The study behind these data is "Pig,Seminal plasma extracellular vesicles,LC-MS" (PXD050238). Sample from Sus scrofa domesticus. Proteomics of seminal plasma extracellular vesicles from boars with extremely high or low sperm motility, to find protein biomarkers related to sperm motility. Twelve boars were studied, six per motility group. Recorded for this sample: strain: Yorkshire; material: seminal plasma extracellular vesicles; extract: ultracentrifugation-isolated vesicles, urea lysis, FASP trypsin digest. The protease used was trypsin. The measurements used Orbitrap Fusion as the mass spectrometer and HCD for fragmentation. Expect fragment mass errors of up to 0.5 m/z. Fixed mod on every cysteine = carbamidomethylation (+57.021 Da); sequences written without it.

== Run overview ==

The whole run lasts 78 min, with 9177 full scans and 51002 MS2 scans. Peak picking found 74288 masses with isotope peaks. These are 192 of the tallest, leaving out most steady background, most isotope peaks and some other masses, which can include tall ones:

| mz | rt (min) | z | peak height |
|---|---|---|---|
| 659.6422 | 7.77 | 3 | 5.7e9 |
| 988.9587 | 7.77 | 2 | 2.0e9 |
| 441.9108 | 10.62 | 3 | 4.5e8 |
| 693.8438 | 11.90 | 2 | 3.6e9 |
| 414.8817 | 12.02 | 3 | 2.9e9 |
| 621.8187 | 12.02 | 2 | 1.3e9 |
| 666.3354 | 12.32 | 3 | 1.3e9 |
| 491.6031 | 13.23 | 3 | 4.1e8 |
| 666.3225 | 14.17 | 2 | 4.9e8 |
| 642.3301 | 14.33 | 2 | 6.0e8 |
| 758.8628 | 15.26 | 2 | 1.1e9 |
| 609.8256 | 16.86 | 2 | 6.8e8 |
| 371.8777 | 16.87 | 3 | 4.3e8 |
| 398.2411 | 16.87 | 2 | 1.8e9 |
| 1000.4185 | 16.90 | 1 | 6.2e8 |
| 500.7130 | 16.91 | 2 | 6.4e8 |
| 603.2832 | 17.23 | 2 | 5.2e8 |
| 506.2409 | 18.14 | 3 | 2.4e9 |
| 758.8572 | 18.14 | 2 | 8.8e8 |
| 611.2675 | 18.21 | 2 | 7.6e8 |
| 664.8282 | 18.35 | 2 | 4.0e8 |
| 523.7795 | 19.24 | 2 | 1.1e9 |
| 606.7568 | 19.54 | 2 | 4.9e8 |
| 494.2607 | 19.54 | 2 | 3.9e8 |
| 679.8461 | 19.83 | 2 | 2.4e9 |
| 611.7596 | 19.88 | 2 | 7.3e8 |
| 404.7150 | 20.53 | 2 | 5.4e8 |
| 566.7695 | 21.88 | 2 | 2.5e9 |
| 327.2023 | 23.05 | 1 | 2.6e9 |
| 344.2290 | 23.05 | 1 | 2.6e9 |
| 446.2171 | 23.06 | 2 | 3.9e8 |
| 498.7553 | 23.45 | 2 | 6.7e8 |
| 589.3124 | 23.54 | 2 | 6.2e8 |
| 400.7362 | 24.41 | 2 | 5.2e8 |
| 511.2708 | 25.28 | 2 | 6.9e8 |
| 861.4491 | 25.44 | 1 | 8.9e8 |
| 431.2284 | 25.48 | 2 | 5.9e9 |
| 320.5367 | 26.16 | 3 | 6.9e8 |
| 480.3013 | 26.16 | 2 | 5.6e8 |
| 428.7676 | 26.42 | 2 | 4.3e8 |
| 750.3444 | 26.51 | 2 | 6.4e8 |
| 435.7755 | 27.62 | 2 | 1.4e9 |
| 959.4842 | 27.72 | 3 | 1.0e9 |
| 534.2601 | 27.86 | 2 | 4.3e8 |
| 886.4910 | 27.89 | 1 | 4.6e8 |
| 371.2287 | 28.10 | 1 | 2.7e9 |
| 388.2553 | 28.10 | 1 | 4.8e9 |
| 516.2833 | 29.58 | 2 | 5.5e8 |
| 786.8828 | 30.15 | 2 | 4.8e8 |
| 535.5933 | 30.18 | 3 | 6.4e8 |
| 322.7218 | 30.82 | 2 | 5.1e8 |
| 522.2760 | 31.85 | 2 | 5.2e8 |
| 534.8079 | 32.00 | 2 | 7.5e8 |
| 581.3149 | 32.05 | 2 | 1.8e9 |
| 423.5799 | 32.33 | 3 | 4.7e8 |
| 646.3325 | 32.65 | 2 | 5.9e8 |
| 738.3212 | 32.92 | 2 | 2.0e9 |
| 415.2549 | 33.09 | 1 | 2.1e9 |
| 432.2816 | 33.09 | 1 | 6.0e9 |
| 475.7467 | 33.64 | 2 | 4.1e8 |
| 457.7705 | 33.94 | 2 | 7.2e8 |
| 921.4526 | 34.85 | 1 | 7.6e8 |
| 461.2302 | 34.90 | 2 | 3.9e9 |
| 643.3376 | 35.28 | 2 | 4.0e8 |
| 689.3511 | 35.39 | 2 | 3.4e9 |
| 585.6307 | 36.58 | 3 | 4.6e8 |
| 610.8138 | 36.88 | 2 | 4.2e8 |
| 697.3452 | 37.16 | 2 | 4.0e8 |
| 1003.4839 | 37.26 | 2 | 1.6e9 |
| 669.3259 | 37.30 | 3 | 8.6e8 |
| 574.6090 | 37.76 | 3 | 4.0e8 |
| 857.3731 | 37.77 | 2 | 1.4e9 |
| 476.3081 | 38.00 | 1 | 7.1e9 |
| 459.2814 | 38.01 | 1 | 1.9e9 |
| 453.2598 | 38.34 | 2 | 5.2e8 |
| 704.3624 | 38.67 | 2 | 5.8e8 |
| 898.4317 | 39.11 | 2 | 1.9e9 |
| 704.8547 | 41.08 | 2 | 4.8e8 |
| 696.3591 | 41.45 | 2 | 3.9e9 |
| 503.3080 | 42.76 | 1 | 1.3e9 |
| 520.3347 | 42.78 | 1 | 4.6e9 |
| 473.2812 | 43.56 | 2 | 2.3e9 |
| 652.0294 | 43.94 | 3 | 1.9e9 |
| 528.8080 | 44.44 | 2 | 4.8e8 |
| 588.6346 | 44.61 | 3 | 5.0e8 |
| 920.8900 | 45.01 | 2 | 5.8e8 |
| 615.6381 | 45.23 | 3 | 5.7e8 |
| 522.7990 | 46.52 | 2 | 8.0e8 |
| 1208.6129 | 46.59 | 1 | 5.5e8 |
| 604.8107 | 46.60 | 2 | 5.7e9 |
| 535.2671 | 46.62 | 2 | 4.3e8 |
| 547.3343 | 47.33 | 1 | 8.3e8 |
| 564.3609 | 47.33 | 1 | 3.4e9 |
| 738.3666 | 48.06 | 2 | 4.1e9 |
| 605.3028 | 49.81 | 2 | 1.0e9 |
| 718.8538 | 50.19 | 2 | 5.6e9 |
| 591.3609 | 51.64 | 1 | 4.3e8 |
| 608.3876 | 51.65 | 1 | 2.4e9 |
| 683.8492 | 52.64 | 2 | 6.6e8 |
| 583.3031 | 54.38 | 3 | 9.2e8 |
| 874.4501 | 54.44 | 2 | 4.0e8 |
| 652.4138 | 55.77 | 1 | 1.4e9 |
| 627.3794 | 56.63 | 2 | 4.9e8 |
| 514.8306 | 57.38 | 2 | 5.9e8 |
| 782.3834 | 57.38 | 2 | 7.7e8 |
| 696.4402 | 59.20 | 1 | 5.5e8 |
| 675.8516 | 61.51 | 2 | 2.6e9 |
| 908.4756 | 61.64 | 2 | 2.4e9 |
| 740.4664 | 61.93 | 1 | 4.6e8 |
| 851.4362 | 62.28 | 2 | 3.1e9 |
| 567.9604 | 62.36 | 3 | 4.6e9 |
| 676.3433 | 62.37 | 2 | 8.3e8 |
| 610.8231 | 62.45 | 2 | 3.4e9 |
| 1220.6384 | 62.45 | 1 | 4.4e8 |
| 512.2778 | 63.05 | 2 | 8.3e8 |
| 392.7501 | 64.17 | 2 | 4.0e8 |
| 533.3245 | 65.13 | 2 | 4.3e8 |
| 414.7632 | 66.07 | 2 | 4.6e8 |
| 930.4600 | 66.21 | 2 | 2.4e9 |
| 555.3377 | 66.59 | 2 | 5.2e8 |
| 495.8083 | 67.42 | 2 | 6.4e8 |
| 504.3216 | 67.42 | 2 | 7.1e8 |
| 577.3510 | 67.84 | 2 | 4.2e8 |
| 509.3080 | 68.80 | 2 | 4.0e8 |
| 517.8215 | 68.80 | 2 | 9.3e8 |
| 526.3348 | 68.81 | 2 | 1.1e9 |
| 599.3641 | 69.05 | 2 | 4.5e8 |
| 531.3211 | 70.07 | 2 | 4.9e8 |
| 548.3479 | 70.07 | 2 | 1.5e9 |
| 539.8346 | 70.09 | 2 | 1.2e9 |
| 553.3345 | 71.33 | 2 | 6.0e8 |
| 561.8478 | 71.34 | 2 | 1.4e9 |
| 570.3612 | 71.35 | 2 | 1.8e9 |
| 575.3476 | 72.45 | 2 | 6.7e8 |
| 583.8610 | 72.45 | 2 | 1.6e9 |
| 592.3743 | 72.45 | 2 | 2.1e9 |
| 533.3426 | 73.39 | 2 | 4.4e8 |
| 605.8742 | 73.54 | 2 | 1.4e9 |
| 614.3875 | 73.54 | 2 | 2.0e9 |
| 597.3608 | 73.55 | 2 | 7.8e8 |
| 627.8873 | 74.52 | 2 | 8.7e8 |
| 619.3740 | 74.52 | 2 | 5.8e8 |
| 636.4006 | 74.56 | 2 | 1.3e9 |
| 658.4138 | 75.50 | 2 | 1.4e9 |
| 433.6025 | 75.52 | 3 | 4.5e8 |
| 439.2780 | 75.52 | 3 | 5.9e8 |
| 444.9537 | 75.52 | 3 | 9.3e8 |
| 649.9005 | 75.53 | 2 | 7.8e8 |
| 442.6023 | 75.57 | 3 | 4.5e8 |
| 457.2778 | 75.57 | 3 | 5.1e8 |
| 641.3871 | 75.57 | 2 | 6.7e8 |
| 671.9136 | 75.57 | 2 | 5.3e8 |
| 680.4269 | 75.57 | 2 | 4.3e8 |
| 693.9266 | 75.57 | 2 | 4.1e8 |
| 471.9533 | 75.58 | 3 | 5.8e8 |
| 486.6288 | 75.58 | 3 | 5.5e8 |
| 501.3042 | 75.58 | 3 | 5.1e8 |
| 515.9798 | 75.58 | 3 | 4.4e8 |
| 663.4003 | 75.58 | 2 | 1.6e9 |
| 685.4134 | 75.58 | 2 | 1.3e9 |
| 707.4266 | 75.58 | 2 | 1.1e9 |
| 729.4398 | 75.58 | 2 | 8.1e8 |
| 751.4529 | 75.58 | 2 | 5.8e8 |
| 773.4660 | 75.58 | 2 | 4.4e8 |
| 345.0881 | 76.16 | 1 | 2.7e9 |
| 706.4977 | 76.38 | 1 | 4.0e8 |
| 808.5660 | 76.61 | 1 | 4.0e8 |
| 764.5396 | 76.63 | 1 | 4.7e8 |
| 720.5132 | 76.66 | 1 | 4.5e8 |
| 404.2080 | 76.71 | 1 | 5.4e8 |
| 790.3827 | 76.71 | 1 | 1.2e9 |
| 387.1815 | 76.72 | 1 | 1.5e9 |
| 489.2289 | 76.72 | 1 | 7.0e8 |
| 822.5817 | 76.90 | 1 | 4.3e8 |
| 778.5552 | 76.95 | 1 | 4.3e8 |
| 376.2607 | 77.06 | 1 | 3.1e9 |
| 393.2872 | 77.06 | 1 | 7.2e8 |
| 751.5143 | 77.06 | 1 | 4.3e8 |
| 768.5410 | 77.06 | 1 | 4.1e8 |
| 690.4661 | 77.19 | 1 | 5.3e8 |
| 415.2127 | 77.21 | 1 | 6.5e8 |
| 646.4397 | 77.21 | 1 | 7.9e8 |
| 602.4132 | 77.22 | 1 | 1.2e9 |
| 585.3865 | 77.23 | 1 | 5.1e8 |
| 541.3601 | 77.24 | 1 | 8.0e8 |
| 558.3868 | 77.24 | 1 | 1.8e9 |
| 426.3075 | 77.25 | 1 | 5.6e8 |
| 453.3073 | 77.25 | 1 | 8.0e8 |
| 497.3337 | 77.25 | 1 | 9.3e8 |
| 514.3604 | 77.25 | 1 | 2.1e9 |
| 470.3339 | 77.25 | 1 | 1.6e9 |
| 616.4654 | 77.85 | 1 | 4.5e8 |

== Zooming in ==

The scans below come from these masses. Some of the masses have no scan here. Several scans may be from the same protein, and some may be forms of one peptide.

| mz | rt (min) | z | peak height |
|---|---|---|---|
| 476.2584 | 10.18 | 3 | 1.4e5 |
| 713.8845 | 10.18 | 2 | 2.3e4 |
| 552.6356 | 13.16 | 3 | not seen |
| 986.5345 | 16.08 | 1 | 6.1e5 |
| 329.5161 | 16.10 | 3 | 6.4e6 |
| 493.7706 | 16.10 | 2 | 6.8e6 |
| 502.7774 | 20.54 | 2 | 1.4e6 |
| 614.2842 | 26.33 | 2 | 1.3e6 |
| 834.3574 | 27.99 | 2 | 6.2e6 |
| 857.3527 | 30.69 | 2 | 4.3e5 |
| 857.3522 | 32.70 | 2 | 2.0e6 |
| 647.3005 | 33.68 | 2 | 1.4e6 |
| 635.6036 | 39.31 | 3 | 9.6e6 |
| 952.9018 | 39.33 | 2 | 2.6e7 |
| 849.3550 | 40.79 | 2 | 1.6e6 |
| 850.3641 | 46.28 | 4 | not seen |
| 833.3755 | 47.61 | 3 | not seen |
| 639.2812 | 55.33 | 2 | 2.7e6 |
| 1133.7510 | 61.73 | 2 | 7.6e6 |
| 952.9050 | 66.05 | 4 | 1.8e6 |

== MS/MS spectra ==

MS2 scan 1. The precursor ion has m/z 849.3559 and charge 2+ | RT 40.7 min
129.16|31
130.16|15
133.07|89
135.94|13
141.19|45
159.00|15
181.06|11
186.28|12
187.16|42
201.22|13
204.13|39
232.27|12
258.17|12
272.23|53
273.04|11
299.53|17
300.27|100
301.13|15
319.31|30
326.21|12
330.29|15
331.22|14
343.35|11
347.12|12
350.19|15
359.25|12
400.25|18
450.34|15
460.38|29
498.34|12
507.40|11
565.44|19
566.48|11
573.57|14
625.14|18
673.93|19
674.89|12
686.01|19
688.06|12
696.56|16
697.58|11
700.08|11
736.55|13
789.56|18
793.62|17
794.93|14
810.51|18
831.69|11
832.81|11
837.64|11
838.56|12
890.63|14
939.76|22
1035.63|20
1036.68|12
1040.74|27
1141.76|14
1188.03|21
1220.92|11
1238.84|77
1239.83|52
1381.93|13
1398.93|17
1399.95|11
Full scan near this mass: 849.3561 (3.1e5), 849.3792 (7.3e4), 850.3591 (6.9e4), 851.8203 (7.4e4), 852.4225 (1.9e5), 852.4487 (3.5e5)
Suggested sequence: LWCPTTENMDMDGK, probability 0.99
From: Epididymal sperm-binding protein 1 (ELSPBP1, Q7YR83)
Explained peaks: y(2)+ = 204.13; y(3)+ = 319.31; y(4)+ = 450.34; y(5)+ = 565.44; y(6)+ = 696.56; y(7)+ = 810.51; y(8)+ = 939.76; y(9)+ = 1040.74; y(10)+ = 1141.76; y(11)+ = 1238.84; y(12)+ = 1398.93; y(12)++ = 700.08; b(2)+ = 300.27; b(3)+ = 460.38; y(1)-H2O+ = 129.16; y(2)-H2O+ = 186.28; a(2)+ = 272.23; y(11)+ iso1 = 1239.83; y(12)+ iso1 = 1399.95

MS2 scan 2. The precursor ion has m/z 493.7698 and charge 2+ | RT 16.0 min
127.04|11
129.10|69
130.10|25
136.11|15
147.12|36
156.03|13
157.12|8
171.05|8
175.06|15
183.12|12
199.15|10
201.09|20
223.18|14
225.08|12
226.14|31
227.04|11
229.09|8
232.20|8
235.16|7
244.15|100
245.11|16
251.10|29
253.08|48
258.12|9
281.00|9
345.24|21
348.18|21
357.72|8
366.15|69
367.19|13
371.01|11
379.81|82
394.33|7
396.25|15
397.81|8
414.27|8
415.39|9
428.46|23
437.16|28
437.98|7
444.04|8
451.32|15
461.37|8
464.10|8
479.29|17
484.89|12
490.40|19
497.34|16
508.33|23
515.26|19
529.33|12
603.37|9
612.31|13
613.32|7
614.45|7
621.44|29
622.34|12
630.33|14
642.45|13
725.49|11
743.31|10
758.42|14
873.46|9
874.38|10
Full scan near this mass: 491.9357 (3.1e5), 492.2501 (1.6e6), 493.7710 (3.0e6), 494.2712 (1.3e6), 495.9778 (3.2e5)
Suggested sequence: IDHLYTPK, probability 0.99
From: NTR domain-containing protein (LOC110261265, A0A8D1C775)
Explained peaks: y(1)+ = 147.12; y(2)+ = 244.15; y(3)+ = 345.24; y(4)+ = 508.33; y(5)+ = 621.44; y(6)+ = 758.42; y(6)++ = 379.81; y(7)+ = 873.46; b(2)+ = 229.09; b(3)+ = 366.15; b(4)+ = 479.29; b(5)+ = 642.45; b(6)+ = 743.31; y(1)-H2O+ = 129.10; y(2)-H2O+ = 226.14; y(5)-H2O+ = 603.37; b(3)-H2O+ = 348.18; b(4)-H2O+ = 461.37; a(2)+ = 201.09; a(4)+ = 451.32; a(5)+ = 614.45; p-H2O++ = 484.89; immonium Y = 136.11; b(3)+ iso1 = 367.19; y(5)+ iso1 = 622.34

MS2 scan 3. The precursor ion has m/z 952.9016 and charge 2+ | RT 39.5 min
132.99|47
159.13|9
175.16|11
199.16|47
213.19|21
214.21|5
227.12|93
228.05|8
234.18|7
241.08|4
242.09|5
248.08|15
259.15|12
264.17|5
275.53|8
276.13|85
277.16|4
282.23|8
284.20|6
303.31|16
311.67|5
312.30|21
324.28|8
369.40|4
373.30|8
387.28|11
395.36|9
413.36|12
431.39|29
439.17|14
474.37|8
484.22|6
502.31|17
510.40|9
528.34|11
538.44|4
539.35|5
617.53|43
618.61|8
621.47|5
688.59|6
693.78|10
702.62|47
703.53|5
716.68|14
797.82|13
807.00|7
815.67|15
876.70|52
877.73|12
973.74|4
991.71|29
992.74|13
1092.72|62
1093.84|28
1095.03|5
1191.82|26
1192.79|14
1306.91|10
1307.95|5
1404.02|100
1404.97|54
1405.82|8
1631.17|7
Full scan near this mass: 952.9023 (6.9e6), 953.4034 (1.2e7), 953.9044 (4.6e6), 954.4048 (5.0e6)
Suggested sequence: DCPEPDVTDCVWQQR, probability 0.99
From: NTR domain-containing protein (LOC110261265, A0A8D1C775)
Explained peaks: y(1)+ = 175.16; y(2)+ = 303.31; y(3)+ = 431.39; y(4)+ = 617.53; y(5)+ = 716.68; y(6)+ = 876.70; y(7)+ = 991.71; y(8)+ = 1092.72; y(9)+ = 1191.82; y(10)+ = 1306.91; y(11)+ = 1404.02; y(11)++ = 702.62; y(13)++ = 815.67; b(2)+ = 276.13; b(3)+ = 373.30; b(4)+ = 502.31; y(3)-H2O+ = 413.36; y(7)-H2O+ = 973.74; y(11)-H2O++ = 693.78; b(4)-H2O+ = 484.22; a(2)+ = 248.08; a(4)+ = 474.37; immonium W = 159.13; y(4)+ iso1 = 618.61; y(6)+ iso1 = 877.73; y(7)+ iso1 = 992.74; y(8)+ iso1 = 1093.84; y(9)+ iso1 = 1192.79; y(10)+ iso1 = 1307.95; y(11)+ iso1 = 1404.97

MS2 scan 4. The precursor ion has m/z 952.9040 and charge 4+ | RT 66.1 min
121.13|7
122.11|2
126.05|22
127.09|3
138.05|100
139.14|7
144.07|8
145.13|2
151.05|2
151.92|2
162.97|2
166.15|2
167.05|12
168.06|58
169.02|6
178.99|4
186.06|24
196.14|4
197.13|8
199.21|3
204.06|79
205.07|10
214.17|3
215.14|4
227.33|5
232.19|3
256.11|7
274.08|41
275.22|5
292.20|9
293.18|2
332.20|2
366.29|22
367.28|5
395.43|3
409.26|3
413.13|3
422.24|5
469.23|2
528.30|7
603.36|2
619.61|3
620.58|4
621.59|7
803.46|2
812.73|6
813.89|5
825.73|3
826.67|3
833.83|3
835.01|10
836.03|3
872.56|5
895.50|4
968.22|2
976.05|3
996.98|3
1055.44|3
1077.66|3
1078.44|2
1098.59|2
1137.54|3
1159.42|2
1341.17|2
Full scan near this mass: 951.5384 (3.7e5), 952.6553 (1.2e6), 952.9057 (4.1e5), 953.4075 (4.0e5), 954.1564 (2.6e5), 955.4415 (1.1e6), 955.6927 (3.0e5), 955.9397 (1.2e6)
Suggested sequence: CLPGFSASSGEVFTSPSDSCDDIN(deam)ECAPPTAVSCGK via the M+1 peak, probability 0.30
From: Adhesion G protein-coupled receptor E2 (LOC100518417, A0A5G2QHR1), if the peptide is right
Explained peaks: y(2)+ = 204.06; b(2)+ = 274.08; b(2)++ = 138.05; y(6)-H2O+ = 603.36; b(2)-H2O+ = 256.11; y(2)-H2O+ or b(3)++ = 186.06

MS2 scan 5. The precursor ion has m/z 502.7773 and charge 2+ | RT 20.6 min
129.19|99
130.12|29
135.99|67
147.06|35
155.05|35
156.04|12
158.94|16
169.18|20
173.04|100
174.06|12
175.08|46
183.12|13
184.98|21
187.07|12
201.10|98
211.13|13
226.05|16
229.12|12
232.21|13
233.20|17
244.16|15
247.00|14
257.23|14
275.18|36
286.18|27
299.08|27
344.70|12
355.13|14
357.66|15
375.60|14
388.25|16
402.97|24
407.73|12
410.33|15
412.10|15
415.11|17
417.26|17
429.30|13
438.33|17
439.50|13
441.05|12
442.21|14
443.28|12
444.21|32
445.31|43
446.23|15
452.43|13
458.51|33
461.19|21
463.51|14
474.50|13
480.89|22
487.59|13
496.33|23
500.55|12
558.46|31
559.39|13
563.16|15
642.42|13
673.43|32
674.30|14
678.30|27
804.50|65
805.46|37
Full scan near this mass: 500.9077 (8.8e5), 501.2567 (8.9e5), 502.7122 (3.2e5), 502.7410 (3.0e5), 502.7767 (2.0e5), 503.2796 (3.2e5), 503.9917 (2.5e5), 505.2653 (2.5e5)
Suggested sequence: AEMDLGLKK, probability 0.99
From: hexokinase (HK1, A0A5G2R0B1)
Explained peaks: y(1)+ = 147.06; y(2)+ = 275.18; y(3)+ = 388.25; y(4)+ = 445.31; y(5)+ = 558.46; y(6)+ = 673.43; y(7)+ = 804.50; y(7)++ = 402.97; b(2)+ = 201.10; y(1)-H2O+ = 129.19; y(2)-H2O+ = 257.23; b(2)-H2O+ = 183.12; a(2)+ = 173.04; y(4)+ iso1 = 446.23; y(5)+ iso1 = 559.39; y(6)+ iso1 = 674.30; y(7)+ iso1 = 805.46

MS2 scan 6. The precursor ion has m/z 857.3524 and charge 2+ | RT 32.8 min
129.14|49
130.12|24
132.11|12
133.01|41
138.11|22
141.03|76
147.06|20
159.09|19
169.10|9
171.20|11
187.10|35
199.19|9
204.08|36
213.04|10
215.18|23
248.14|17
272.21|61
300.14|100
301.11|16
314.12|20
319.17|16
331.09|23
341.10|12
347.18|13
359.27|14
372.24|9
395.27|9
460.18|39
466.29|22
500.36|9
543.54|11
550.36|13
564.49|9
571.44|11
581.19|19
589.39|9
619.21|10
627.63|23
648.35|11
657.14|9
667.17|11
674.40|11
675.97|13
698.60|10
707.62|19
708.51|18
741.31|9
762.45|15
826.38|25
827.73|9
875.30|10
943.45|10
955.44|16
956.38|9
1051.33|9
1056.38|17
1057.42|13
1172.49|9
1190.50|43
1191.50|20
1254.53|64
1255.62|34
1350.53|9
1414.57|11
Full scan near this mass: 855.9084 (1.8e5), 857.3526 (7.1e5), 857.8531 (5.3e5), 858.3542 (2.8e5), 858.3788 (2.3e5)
Relative to scan 1, this peptide measures about 15.99 Da heavier. The peaks in common include that scan's b(2)+, b(3)+, y(2)+ and y(3)+. Moved by the same mass: that scan's y(4)+ to 466.29, y(5)+ to 581.19, y(7)+ to 826.38, y(8)+ to 955.44, y(9)+ to 1056.38.
Suggested sequence: LWCPTTENMDM(ox)DGK, probability 0.98
From: Epididymal sperm-binding protein 1 (ELSPBP1, Q7YR83)
Explained peaks: y(1)+ = 147.06; y(2)+ = 204.08; y(3)+ = 319.17; y(4)+ = 466.29; y(5)+ = 581.19; y(7)+ = 826.38; y(8)+ = 955.44; y(9)+ = 1056.38; y(11)+ = 1254.53; y(12)+ = 1414.57; b(2)+ = 300.14; b(3)+ = 460.18; y(1)-H2O+ = 129.14; y(2)-NH3+ = 187.10; b(6)-H2O+ = 741.31; a(2)+ = 272.21; immonium W = 159.09; y(8)+ iso1 = 956.38; y(9)+ iso1 = 1057.42; y(11)+ iso1 = 1255.62

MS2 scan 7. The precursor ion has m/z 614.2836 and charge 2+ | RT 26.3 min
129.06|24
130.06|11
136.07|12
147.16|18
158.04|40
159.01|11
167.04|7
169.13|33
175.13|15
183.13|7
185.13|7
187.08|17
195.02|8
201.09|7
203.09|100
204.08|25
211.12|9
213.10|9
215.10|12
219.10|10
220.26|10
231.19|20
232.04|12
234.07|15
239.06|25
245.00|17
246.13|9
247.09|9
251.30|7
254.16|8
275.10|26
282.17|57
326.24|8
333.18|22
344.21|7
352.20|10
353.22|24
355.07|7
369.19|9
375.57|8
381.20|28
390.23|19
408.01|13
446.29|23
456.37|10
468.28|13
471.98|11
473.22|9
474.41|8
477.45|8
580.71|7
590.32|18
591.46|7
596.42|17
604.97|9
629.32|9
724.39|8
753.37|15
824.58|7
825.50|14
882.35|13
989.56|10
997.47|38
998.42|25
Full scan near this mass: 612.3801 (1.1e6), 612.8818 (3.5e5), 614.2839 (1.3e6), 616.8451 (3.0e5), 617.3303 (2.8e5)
Suggested sequence: MVDEYSLN(deam)AGK, probability 0.99
From: hexokinase (HK1, A0A5G2R0B1)
Explained peaks: y(1)+ = 147.16; y(3)+ = 275.10; y(4)+ = 390.23; y(6)+ = 590.32; y(7)+ = 753.37; y(8)+ = 882.35; y(9)+ = 997.47; b(2)+ = 231.19; y(1)-H2O+ = 129.06; y(2)-NH3+ = 187.08; b(2)-H2O+ = 213.10; a(2)+ = 203.09; immonium Y = 136.07; y(6)+ iso1 = 591.46; y(9)+ iso1 = 998.42

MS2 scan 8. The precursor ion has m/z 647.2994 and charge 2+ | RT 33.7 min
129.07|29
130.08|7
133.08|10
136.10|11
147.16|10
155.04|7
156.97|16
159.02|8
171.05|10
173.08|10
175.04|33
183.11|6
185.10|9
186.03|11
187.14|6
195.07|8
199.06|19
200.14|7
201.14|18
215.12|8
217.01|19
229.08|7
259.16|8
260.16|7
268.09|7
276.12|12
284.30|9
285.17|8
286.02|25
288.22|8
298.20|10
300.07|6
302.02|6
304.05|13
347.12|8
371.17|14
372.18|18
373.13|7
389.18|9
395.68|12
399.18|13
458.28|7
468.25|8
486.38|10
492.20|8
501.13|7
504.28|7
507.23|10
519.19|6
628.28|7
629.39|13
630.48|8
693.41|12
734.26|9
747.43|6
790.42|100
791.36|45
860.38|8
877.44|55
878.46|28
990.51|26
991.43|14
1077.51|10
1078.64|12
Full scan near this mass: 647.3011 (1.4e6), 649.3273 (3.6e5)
Suggested sequence: TN(deam)SLSPWCATR, probability 0.95
From: Epididymal sperm-binding protein 1 (ELSPBP1, Q7YR83)
Explained peaks: y(1)+ = 175.04; y(3)+ = 347.12; y(4)+ = 507.23; y(5)+ = 693.41; y(6)+ = 790.42; y(6)++ = 395.68; y(7)+ = 877.44; y(8)+ = 990.51; y(9)+ = 1077.51; b(2)+ = 217.01; b(3)+ = 304.05; b(5)+ = 504.28; y(1)-H2O+ = 156.97; y(2)-NH3+ = 259.16; y(7)-NH3+ = 860.38; b(2)-H2O+ = 199.06; b(3)-H2O+ = 286.02; b(4)-H2O+ = 399.18; a(4)+ = 389.18; y(2)+ or a(3)+ = 276.12; immonium W = 159.02; y(6)+ iso1 = 791.36; y(7)+ iso1 = 878.46; y(8)+ iso1 = 991.43

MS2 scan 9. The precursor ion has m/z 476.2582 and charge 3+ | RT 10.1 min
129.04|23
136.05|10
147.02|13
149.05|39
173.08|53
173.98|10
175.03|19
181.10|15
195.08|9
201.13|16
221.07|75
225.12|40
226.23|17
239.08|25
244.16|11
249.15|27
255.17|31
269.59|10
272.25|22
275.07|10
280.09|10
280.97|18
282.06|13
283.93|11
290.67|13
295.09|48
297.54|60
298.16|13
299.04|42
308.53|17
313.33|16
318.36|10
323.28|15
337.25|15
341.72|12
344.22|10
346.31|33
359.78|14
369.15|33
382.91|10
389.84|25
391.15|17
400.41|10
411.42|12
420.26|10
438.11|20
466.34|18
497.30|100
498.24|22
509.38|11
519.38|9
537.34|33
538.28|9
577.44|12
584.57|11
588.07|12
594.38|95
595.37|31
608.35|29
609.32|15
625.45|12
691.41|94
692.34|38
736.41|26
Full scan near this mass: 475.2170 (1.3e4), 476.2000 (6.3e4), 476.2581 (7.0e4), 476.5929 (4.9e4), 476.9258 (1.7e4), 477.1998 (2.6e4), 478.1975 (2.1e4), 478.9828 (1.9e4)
Suggested sequence: SLQHAAQPPPQPR, probability 0.99
From: 3-phosphoinositide-dependent protein kinase 1 (PDPK1, A0A4X1VU11)
Explained peaks: y(1)+ = 175.03; y(2)+ = 272.25; y(3)+ = 400.41; y(4)+ = 497.30; y(5)+ = 594.38; y(6)+ = 691.41; y(6)++ = 346.31; b(2)+ = 201.13; b(5)+ = 537.34; b(6)+ = 608.35; b(7)+ = 736.41; b(7)++ = 369.15; a(2)+ = 173.08; y(4)+ iso1 = 498.24; b(5)+ iso1 = 538.28; y(5)+ iso1 = 595.37; b(6)+ iso1 = 609.32; y(6)+ iso1 = 692.34

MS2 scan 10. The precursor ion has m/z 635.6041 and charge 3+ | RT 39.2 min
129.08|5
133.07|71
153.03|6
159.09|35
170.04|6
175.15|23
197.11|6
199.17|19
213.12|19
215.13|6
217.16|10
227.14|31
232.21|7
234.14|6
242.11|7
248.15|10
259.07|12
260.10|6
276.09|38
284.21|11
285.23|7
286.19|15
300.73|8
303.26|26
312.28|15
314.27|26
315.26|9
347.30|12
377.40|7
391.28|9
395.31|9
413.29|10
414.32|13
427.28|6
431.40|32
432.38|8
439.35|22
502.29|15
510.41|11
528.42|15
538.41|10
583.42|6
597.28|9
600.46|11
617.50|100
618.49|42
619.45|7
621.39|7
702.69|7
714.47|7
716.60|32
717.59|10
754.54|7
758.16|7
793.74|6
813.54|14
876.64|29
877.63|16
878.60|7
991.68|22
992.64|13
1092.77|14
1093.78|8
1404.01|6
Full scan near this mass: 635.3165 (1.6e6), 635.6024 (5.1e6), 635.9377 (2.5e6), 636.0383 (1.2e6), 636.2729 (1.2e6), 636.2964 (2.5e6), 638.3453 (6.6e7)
Same neutral mass as scan 3, at another charge and at about the same time. The peaks in common include scan 3's y(3)+, y(4)+, y(5)+, y(6)+, y(7)+, y(8)+, y(11)+ and y(11)++.
Suggested sequence: DCPEPDVTDCVWQQR, probability 0.99
From: NTR domain-containing protein (LOC110261265, A0A8D1C775)
Explained peaks: y(1)+ = 175.15; y(2)+ = 303.26; y(3)+ = 431.40; y(4)+ = 617.50; y(5)+ = 716.60; y(6)+ = 876.64; y(7)+ = 991.68; y(8)+ = 1092.77; y(11)+ = 1404.01; y(11)++ = 702.69; b(2)+ = 276.09; b(4)+ = 502.29; b(6)+ = 714.47; b(7)+ = 813.54; y(2)-NH3+ = 286.19; y(3)-H2O+ = 413.29; y(3)-NH3+ = 414.32; y(4)-NH3+ = 600.46; y(12)-H2O++ = 758.16; a(2)+ = 248.15; immonium W = 159.09; y(3)+ iso1 = 432.38; y(4)+ iso1 = 618.49; y(5)+ iso1 = 717.59; y(6)+ iso1 = 877.63; y(7)+ iso1 = 992.64; y(8)+ iso1 = 1093.78

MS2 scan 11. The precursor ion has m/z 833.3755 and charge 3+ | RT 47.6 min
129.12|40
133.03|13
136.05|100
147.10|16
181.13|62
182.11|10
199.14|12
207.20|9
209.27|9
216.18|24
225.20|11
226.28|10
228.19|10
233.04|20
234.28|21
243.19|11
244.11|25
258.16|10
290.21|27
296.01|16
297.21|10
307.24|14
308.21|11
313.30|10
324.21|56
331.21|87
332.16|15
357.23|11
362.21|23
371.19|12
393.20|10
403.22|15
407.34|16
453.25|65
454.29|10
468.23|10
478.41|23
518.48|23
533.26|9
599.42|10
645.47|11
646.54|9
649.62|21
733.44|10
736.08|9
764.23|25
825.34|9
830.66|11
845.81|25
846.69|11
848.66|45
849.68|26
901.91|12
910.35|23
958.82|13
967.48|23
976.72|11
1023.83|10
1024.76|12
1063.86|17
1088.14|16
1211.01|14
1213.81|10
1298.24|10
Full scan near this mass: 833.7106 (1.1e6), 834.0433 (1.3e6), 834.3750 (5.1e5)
Suggested sequence: YCEINEYGGN(deam)SFSKPCIFPSK, probability 0.85
From: Epididymal sperm-binding protein 1 (ELSPBP1, Q7YR83)
Explained peaks: y(1)+ = 147.10; y(2)+ = 234.28; y(3)+ = 331.21; y(4)+ = 478.41; y(7)+ = 848.66; y(8)+ = 976.72; y(9)+ = 1063.86; y(11)++ = 649.62; y(14)++ = 764.23; y(15)++ = 845.81; y(16)++ = 910.35; y(18)++ = 1023.83; y(19)++ = 1088.14; b(2)+ = 324.21; b(3)+ = 453.25; y(1)-H2O+ = 129.12; y(2)-H2O+ = 216.18; y(3)-H2O+ = 313.30; y(6)-H2O+ = 733.44; immonium Y = 136.05; b(3)+ iso1 = 454.29; y(7)+ iso1 = 849.68

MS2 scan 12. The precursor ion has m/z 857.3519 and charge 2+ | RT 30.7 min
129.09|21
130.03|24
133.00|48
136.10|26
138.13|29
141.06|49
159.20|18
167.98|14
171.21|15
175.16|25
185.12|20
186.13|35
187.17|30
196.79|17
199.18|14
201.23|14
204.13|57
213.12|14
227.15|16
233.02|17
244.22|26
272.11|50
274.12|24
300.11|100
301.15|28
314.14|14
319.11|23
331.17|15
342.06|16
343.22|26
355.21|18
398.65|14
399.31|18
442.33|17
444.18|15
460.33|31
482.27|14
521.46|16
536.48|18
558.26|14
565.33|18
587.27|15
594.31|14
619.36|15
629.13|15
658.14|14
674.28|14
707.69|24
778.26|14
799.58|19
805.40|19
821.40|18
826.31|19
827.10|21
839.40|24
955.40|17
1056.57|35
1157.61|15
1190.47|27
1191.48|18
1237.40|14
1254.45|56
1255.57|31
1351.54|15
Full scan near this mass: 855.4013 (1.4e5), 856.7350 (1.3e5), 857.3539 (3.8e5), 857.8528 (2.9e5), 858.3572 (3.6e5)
Same precursor as scan 6, but 2 min earlier. A modification may sit on another residue here, which would move the fragments between the two sites. Shared peaks include scan 6's b(2)+, b(3)+, y(2)+, y(3)+, y(7)+, y(8)+, y(9)+ and y(11)+.
Suggested sequence: LWCPTTENM(ox)DMDGK, probability 0.95
From: Epididymal sperm-binding protein 1 (ELSPBP1, Q7YR83)
Explained peaks: y(2)+ = 204.13; y(3)+ = 319.11; y(5)+ = 565.33; y(7)+ = 826.31; y(8)+ = 955.40; y(9)+ = 1056.57; y(11)+ = 1254.45; y(12)++ = 707.69; b(2)+ = 300.11; b(3)+ = 460.33; b(5)+ = 658.14; y(1)-H2O+ = 129.09; y(1)-NH3+ = 130.03; y(2)-H2O+ = 186.13; a(2)+ = 272.11; immonium W = 159.20; y(11)+ iso1 = 1255.57

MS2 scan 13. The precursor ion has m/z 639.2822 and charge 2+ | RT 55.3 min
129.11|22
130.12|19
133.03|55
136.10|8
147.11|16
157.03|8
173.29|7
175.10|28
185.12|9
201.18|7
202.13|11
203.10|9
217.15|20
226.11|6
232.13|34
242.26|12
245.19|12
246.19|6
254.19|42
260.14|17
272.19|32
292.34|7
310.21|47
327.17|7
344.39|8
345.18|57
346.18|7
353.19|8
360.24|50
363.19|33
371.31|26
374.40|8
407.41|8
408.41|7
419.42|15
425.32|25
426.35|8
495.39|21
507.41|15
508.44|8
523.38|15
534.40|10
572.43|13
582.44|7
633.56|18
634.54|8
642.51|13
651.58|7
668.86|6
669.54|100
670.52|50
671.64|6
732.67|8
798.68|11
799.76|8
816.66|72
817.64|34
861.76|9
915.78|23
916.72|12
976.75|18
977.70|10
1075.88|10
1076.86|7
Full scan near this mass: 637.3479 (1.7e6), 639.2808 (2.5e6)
Suggested sequence: DSCVFPFN(deam)YK, probability 0.99
From: Epididymal sperm-binding protein 1 (ELSPBP1, Q7YR83)
Explained peaks: y(1)+ = 147.11; y(2)+ = 310.21; y(3)+ = 425.32; y(4)+ = 572.43; y(5)+ = 669.54; y(6)+ = 816.66; y(7)+ = 915.78; b(3)+ = 363.19; y(1)-H2O+ = 129.11; y(2)-H2O+ = 292.34; y(3)-H2O+ = 407.41; b(2)-H2O+ = 185.12; b(3)-H2O+ = 345.18; a(2)+ = 175.10; immonium Y = 136.10; y(3)+ iso1 = 426.35; y(5)+ iso1 = 670.52; y(6)+ iso1 = 817.64; y(7)+ iso1 = 916.72

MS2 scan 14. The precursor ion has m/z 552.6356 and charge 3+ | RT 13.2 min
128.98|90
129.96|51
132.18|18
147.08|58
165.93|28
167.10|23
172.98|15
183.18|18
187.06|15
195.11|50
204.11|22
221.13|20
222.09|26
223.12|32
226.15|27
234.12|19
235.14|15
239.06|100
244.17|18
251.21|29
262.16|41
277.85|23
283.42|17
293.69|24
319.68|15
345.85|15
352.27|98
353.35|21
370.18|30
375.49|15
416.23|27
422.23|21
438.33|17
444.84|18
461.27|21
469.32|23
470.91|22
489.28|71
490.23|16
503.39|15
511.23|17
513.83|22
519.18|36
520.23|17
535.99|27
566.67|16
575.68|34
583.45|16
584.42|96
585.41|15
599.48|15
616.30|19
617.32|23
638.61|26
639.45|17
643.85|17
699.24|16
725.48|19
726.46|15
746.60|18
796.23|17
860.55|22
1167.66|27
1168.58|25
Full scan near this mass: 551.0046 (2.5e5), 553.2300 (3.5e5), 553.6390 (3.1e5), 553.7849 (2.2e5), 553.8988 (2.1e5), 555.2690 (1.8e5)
Suggested sequence: THIHPPLNENKIDK, probability 0.99
From: hexokinase (HK1, A0A5G2R0B1)
Explained peaks: y(1)+ = 147.08; y(2)+ = 262.16; y(4)+ = 503.39; y(5)+ = 617.32; y(7)+ = 860.55; y(9)++ = 535.99; y(10)+ = 1167.66; y(10)++ = 584.42; y(13)+++ = 519.18; b(2)+ = 239.06; b(3)+ = 352.27; b(4)+ = 489.28; b(5)++ = 293.69; y(2)-H2O+ = 244.17; b(2)-H2O+ = 221.13; a(4)+ = 461.27; b(13)-H2O++ or y(6)+ = 746.60; b(3)+ iso1 = 353.35; b(4)+ iso1 = 490.23

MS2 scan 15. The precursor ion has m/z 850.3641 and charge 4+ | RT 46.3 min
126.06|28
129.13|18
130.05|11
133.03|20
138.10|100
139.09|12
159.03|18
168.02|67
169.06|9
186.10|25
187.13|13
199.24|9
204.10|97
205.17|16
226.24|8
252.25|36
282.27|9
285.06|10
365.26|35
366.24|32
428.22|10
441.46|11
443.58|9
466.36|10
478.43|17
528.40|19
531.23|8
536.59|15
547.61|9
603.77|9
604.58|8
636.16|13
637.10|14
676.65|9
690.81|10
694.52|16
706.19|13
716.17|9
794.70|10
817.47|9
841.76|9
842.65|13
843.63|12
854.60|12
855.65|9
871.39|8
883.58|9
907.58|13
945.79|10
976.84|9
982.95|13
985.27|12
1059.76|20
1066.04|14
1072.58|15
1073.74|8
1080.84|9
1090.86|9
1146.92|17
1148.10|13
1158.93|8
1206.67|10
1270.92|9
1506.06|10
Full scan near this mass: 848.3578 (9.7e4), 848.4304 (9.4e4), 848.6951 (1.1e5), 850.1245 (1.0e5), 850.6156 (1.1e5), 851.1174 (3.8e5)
Suggested sequence: NHIISECLEDESNKLWCPTTENM(ox)DM(ox)DGK, probability 0.90
From: Epididymal sperm-binding protein 1 (ELSPBP1, Q7YR83)
Explained peaks: y(2)+ = 204.10; y(4)+ = 466.36; y(9)+ = 1072.58; y(11)++ = 636.16; y(12)++ = 716.17; y(23)+++ = 945.79; b(2)+ = 252.25; b(3)+ = 365.26; b(4)+ = 478.43; b(6)+ = 694.52; b(7)+ = 854.60; b(16)++ = 985.27; y(9)+ iso1 = 1073.74

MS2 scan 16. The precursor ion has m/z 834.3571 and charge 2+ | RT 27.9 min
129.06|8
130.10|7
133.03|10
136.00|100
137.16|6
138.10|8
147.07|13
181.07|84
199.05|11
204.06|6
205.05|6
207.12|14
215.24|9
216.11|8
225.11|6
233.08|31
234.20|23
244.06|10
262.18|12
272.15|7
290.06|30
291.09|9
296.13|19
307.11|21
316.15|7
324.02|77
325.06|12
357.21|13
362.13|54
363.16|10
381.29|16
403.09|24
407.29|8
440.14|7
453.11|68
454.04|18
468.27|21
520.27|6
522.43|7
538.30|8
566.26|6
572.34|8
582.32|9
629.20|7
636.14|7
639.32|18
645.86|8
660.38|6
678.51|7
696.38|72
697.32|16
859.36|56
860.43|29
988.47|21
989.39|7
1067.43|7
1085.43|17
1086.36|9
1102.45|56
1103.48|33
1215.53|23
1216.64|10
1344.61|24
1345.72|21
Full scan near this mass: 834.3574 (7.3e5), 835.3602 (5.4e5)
Relative to scan 11, the neutral mass is about 830.41 Da lighter. Recurring here: that scan's b(2)+, b(3)+ and y(1)+.
Suggested sequence: YCEINEYGGNSFSK, probability 0.99
From: Epididymal sperm-binding protein 1 (ELSPBP1, Q7YR83)
Explained peaks: y(1)+ = 147.07; y(3)+ = 381.29; y(4)+ = 468.27; y(5)+ = 582.32; y(6)+ = 639.32; y(7)+ = 696.38; y(8)+ = 859.36; y(9)+ = 988.47; y(10)+ = 1102.45; y(11)+ = 1215.53; y(12)+ = 1344.61; b(2)+ = 324.02; b(3)+ = 453.11; b(4)+ = 566.26; y(1)-H2O+ = 129.06; y(10)-NH3+ = 1085.43; b(2)-NH3+ = 307.11; a(2)+ = 296.13; a(4)+ = 538.30; b(3)+ iso1 = 454.04; y(7)+ iso1 = 697.32; y(8)+ iso1 = 860.43; y(9)+ iso1 = 989.39; y(10)+ iso1 = 1103.48; y(11)+ iso1 = 1216.64; y(12)+ iso1 = 1345.72

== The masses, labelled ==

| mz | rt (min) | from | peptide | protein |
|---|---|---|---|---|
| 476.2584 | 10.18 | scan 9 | SLQHAAQPPPQPR | PDPK1 |
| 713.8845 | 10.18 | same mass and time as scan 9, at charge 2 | SLQHAAQPPPQPR | PDPK1 |
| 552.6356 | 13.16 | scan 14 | THIHPPLNENKIDK | HK1 |
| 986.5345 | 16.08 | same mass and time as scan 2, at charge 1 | IDHLYTPK | NTR domain-containing protein (A0A8D1C775) |
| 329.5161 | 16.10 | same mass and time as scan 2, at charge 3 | IDHLYTPK | NTR domain-containing protein (A0A8D1C775) |
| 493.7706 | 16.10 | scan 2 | IDHLYTPK | NTR domain-containing protein (A0A8D1C775) |
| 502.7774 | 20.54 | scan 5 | AEMDLGLKK | HK1 |
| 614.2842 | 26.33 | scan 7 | MVDEYSLN(deam)AGK | HK1 |
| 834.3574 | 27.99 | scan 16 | YCEINEYGGNSFSK | ELSPBP1 |
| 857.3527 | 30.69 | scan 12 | LWCPTTENM(ox)DMDGK | ELSPBP1 |
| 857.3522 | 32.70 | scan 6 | LWCPTTENMDM(ox)DGK | ELSPBP1 |
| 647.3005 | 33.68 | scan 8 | TN(deam)SLSPWCATR | ELSPBP1 |
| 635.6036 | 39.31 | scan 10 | DCPEPDVTDCVWQQR | NTR domain-containing protein (A0A8D1C775) |
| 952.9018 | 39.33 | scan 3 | DCPEPDVTDCVWQQR | NTR domain-containing protein (A0A8D1C775) |
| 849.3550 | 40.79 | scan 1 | LWCPTTENMDMDGK | ELSPBP1 |
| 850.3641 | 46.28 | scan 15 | NHIISECLEDESNKLWCPTTENM(ox)DM(ox)DGK | ELSPBP1 |
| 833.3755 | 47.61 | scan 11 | YCEINEYGGN(deam)SFSKPCIFPSK | ELSPBP1 |
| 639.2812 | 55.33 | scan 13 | DSCVFPFN(deam)YK | ELSPBP1 |
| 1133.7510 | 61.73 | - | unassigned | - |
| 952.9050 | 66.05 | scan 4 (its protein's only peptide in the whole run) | CLPGFSASSGEVFTSPSDSCDDIN(deam)ECAPPTAVSCGK via the M+1 peak (only a guess) | Adhesion G protein-coupled receptor E2 (A0A5G2QHR1), if the peptide is right (rests on one peptide) |

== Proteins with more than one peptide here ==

- Scans 1, 6, 8, 11, 12, 13, 15 and 16: 6 peptides of Epididymal sperm-binding protein 1 (ELSPBP1, Q7YR83). These scans cover residues 27-36, 46-56, 114-134 and 137-164 of its 223 residues.
- Scans 2, 3 and 10: 2 peptides of NTR domain-containing protein (LOC110261265, A0A8D1C775). These scans cover residues 158-165 and 236-250 of its 302 residues.
- Scans 5, 7 and 14: 3 peptides of hexokinase (HK1, A0A5G2R0B1). These scans cover residues 15-28, 496-504 and 731-741 of its 919 residues.